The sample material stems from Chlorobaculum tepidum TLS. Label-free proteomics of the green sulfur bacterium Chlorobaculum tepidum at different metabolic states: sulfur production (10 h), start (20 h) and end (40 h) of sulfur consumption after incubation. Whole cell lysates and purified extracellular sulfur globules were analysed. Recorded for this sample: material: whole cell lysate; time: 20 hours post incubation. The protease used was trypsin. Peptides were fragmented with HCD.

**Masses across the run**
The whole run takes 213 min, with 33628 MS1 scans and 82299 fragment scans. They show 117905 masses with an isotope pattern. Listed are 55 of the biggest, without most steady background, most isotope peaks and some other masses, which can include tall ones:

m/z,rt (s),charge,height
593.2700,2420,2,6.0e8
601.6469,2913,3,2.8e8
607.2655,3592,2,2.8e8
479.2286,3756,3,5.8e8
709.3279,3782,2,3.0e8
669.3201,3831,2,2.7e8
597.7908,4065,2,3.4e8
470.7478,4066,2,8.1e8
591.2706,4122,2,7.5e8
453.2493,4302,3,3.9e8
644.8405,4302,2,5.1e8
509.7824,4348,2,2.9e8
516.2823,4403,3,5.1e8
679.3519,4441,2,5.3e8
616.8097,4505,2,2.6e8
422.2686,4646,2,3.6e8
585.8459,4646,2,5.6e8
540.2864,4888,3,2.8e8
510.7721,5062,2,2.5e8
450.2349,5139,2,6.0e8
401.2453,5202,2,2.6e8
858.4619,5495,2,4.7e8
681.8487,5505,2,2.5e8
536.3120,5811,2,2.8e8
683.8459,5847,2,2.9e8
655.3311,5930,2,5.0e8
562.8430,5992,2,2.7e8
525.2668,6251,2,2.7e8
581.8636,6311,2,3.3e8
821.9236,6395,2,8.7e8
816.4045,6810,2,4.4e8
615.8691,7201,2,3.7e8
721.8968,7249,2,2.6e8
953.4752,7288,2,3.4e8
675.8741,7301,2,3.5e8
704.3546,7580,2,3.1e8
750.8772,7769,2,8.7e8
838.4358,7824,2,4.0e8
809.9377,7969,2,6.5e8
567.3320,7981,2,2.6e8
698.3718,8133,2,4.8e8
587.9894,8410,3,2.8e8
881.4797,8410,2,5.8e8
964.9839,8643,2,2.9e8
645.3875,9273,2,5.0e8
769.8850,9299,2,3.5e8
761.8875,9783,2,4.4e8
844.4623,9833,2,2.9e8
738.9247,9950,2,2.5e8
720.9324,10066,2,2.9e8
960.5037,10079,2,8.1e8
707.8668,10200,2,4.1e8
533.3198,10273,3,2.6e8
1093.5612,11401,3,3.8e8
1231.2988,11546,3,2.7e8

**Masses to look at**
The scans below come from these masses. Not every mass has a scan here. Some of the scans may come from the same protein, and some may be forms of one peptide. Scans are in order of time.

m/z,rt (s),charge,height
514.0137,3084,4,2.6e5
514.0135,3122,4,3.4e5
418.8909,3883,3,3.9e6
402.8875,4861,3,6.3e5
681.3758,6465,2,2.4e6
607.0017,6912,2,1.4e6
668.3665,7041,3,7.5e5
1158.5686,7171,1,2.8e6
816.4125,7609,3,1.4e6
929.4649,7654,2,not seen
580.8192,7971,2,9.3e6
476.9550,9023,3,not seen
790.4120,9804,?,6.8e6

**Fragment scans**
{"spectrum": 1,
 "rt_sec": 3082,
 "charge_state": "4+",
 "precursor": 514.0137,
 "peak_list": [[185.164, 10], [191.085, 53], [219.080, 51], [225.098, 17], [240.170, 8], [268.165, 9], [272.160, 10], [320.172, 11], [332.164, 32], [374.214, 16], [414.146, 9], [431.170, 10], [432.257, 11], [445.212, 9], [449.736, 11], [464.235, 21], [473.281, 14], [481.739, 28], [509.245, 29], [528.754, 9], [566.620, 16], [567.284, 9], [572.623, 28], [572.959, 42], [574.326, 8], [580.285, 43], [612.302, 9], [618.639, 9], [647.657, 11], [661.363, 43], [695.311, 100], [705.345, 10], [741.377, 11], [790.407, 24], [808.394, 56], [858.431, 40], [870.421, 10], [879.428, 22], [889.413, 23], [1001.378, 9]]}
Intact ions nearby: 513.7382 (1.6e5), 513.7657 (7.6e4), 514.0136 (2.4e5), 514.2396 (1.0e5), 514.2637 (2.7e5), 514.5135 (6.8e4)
ID: ISHPHRPAETHESTVQAR (0.90)
Annotation:
y3	374.21
y4	473.28
y5	574.33
y6	661.36
y7	790.41
y8++	464.24
y13++	741.38
y15++	858.43
y15+++	572.62
b3-H2O	320.17
y15+++ 13C	572.96

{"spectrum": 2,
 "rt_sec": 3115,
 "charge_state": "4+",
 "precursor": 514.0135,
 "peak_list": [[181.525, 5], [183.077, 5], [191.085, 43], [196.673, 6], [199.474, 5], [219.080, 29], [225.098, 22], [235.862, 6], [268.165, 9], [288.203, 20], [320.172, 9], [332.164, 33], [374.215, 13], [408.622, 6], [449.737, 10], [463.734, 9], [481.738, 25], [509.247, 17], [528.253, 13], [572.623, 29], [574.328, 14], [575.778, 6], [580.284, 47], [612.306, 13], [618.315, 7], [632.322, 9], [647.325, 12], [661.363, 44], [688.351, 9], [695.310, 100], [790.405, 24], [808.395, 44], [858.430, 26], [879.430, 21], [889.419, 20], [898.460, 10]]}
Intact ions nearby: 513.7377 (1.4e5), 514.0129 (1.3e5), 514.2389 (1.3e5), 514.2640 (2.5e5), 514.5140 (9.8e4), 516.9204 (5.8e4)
The same precursor as scan 1. Recurring here: that scan's y3, y5, y6, y7, y15++ and y15+++.
ID: ISHPHRPAETHESTVQAR (0.90)
Annotation:
y3	374.22
y5	574.33
y6	661.36
y7	790.41
y15++	858.43
y15+++	572.62
y16+++	618.32
y17+++	647.33
b11++	632.32
b3-H2O	320.17
internal PHRPAE	688.35

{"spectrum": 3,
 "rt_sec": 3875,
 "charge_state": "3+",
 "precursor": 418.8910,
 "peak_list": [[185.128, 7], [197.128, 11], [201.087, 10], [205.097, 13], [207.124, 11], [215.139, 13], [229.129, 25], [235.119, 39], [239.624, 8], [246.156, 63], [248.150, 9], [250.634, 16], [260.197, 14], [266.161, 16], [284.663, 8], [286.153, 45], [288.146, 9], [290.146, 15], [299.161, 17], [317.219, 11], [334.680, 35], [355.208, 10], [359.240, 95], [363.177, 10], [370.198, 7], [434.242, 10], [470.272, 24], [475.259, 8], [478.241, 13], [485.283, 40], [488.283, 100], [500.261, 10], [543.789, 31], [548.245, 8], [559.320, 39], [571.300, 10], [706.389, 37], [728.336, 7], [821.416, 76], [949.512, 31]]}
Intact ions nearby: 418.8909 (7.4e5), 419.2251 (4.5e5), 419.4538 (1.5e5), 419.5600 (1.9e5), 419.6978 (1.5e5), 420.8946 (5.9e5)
ID: APHKDFAEIAR (0.99)
Annotation:
y2	246.16
y3	359.24
y4	488.28
y5	559.32
y6	706.39
y7	821.42
y8	949.51
y8++	475.26
y9++	543.79
y2-NH3	229.13
y4-H2O	470.27
b3-H2O	288.15
internal IA	185.13
internal AE	201.09
internal PH-CO	207.12
internal PH	235.12
internal HK	266.16
internal PHKD	478.24

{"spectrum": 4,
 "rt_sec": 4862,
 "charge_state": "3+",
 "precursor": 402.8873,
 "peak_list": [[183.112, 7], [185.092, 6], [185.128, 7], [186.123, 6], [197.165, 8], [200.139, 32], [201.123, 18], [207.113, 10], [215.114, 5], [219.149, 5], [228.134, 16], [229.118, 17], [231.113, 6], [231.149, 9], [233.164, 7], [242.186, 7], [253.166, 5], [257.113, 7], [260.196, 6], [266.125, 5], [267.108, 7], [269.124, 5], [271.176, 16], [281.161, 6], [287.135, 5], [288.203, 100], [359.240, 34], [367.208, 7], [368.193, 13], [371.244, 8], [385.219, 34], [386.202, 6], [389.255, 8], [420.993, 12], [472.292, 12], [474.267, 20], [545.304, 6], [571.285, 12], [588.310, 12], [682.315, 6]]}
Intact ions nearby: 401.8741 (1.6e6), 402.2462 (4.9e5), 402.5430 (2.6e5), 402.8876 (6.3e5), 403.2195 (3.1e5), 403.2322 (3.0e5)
ID: KLFTENDAIR (0.99)
Annotation:
y2	288.20
y3	359.24
y4	474.27
y5	588.31
b2	242.19
b3	389.26
y2-NH3	271.18
y5-NH3	571.29
b3-H2O	371.24
b3-H2O++	186.12
b4-H2O	472.29
internal AI	185.13

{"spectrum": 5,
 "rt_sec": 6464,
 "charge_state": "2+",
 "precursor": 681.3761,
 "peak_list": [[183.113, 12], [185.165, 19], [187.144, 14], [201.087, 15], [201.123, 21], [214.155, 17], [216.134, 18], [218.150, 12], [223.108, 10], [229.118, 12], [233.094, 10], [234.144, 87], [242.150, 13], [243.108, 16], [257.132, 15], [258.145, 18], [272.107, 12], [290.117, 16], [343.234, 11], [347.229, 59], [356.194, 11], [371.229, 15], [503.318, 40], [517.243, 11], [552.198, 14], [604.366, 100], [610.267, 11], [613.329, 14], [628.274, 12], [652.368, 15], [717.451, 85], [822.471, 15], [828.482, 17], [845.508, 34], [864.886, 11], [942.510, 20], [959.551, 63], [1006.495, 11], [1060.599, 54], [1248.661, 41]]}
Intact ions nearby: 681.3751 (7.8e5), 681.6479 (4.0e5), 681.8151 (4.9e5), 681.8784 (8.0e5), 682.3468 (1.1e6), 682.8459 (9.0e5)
ID: IGMTNQITGVISK (0.99)
Annotation:
y2	234.14
y3	347.23
y5	503.32
y6	604.37
y7	717.45
y8	845.51
y9	959.55
y10	1060.60
y12	1248.66
b5	517.24
y2-H2O	216.13
y8-NH3	828.48
b6-NH3	628.27
internal IS-H2O	183.11
internal IS	201.12
internal QI-CO	214.16
internal MT	233.09
internal QI	242.15
internal NQ	243.11
internal TGV	258.15
internal GMT-H2O	272.11
internal GMT	290.12
internal NQI	356.19
internal ITGV	371.23

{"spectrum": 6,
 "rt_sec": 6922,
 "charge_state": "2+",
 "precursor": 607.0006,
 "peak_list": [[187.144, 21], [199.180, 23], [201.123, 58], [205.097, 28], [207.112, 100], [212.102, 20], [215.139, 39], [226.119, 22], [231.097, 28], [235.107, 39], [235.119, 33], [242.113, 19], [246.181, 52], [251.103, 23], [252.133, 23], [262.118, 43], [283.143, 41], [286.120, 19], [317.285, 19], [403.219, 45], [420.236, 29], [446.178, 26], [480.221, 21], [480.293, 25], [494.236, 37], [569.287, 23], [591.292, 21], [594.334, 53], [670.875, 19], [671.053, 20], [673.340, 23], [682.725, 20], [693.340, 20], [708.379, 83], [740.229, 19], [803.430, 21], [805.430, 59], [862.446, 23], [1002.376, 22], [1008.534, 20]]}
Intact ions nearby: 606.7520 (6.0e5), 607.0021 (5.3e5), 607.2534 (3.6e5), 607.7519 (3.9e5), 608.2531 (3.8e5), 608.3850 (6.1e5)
ID: unassigned

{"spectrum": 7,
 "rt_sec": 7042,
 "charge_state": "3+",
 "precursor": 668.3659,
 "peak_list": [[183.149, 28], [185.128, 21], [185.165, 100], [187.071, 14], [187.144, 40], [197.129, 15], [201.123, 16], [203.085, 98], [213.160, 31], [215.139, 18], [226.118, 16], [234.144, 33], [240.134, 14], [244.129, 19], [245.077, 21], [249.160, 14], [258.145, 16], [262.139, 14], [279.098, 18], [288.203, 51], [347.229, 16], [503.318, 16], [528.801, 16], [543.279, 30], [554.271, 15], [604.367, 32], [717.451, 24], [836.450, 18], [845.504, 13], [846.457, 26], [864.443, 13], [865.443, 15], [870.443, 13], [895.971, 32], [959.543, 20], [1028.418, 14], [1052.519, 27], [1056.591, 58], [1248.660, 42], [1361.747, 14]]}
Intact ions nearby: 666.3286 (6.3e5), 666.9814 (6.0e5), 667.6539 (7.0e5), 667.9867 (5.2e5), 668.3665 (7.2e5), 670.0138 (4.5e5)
Relative to scan 5, this peptide measures about 641.34 Da heavier. The peaks in common include scan 5's y2, y3, y5, y6, y7, y8, y9 and y12.
ID: IVGEDKIGMTNQITGVISK (0.99)
Annotation:
y2	234.14
y3	347.23
y5	503.32
y6	604.37
y7	717.45
y8	845.50
y9	959.54
y12	1248.66
y13	1361.75
y17++	895.97
b2	213.16
y4-NH3++	215.14
a2	185.17
internal TGV-H2O	240.13
internal TGV	258.15

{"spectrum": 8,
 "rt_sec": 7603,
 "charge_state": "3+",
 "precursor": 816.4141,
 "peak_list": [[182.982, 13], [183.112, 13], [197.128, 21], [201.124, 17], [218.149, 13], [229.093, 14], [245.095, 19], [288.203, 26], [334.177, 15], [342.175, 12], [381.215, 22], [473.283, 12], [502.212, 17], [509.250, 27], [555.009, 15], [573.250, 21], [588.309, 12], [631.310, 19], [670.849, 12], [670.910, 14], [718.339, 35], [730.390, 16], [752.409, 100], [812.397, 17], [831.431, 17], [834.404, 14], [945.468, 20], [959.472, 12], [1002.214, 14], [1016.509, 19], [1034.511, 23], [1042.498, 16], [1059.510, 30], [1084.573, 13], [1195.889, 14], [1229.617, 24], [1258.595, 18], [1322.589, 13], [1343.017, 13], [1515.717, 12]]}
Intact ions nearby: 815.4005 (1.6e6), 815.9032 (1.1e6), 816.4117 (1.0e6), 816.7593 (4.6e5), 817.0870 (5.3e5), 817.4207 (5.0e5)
ID: LGYQKDEVTIAGLNNISYSYAK (0.90)
Annotation:
y2	218.15
y3	381.22
y5	631.31
y6	718.34
y7	831.43
y8	945.47
y9	1059.51
y11	1229.62
b3	334.18
b7	834.40
b9	1034.51
y2-NH3	201.12
y9-NH3	1042.50
b9-H2O	1016.51
b9-NH3++	509.25
internal NN	229.09
internal LNN	342.18

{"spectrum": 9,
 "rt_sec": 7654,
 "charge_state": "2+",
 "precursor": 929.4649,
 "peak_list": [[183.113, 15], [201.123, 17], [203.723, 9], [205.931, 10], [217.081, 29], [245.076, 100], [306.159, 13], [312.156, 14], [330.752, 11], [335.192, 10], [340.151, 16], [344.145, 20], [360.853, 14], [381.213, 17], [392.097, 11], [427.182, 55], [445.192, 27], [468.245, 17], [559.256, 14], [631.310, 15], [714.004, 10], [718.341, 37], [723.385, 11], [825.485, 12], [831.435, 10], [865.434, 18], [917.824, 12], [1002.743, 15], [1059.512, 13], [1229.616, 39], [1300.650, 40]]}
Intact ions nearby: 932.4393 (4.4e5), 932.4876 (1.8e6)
Against scan 8, the neutral mass is about 589.31 Da lighter. The peaks in common include scan 8's y3, y5, y6, y9 and y11.
ID: DEVTIAGLNNISYSYAK (0.99)
Annotation:
y3	381.21
y4	468.25
y5	631.31
y6	718.34
y9	1059.51
y11	1229.62
y12	1300.65
b2	245.08
b3	344.15
b4	445.19
y2-NH3	201.12
b4-H2O	427.18
a2	217.08

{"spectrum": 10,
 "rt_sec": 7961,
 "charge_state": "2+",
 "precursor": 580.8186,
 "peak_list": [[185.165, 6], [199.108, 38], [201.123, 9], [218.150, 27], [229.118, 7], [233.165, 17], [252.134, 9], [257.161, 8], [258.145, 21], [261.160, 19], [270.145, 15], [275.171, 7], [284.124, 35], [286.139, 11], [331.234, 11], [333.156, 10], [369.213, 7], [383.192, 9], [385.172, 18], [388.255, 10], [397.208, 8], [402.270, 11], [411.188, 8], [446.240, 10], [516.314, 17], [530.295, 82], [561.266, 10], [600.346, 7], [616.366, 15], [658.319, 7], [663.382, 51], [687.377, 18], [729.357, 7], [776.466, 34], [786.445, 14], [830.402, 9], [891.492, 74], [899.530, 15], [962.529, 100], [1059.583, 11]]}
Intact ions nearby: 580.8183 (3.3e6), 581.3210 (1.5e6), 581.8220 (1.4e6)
ID: TPADLFNALAK (0.99)
Annotation:
y2	218.15
y3	331.23
y4	402.27
y5	516.31
y6	663.38
y7	776.47
y8	891.49
y9	962.53
y10	1059.58
y10++	530.30
b2	199.11
b3	270.15
b4	385.17
b8	830.40
y2-NH3	201.12
b3-H2O	252.13
internal DL	229.12
internal PAD	284.12
internal FNA	333.16
internal PADL	397.21
internal LFNA	446.24
internal PADLFN	658.32
Probable second peptide in the scan: FLLVSPINTR, charge 2, m/z 580.35; its peaks: b2 261.16, y5 600.35, y6 687.38, y7 786.45, y8 899.53

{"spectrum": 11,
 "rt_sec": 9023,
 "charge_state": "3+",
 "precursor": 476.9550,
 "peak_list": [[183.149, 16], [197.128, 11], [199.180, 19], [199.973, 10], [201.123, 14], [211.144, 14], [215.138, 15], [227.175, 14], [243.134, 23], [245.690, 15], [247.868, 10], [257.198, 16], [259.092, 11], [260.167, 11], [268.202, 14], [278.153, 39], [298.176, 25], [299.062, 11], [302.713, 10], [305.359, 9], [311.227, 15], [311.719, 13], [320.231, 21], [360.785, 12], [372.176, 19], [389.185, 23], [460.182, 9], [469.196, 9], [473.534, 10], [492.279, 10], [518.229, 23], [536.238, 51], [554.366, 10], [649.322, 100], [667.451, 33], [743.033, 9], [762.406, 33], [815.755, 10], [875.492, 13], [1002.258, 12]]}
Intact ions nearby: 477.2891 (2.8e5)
ID: KKPLSLLLEEMK (0.99)
Annotation:
y2	278.15
y4	536.24
y5	649.32
y6	762.41
y7	875.49
b2	257.20
b5	554.37
b6	667.45
y3-H2O	389.19
y4-H2O	518.23
internal PL-CO	183.15
internal LL-CO	199.18
internal LS	201.12
internal PL	211.14
internal LE-CO	215.14
internal LL	227.18
internal LE	243.13
internal EE	259.09
internal PLS	298.18
internal LEE	372.18

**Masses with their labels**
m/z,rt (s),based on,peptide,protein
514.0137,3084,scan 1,ISHPHRPAETHESTVQAR,relA
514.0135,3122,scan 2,ISHPHRPAETHESTVQAR,relA
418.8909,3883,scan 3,APHKDFAEIAR,relA
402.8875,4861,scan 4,KLFTENDAIR,relA
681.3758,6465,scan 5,IGMTNQITGVISK,relA
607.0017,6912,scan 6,unknown,-
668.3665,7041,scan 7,IVGEDKIGMTNQITGVISK,relA
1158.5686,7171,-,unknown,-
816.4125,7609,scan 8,LGYQKDEVTIAGLNNISYSYAK,relA
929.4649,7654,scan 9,DEVTIAGLNNISYSYAK,relA
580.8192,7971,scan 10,TPADLFNALAK,relA
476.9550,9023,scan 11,KKPLSLLLEEMK,Amino acid permease (Q8KDX1)
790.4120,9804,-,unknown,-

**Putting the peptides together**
- Scans 1, 2, 3, 4, 5, 7, 8, 9 and 10: 8 peptides of GTP pyrophosphokinase (relA, Q8KC80). These scans cover residues 506-515, 524-534, 546-574, 580-601 and 661-679 of its 731 residues.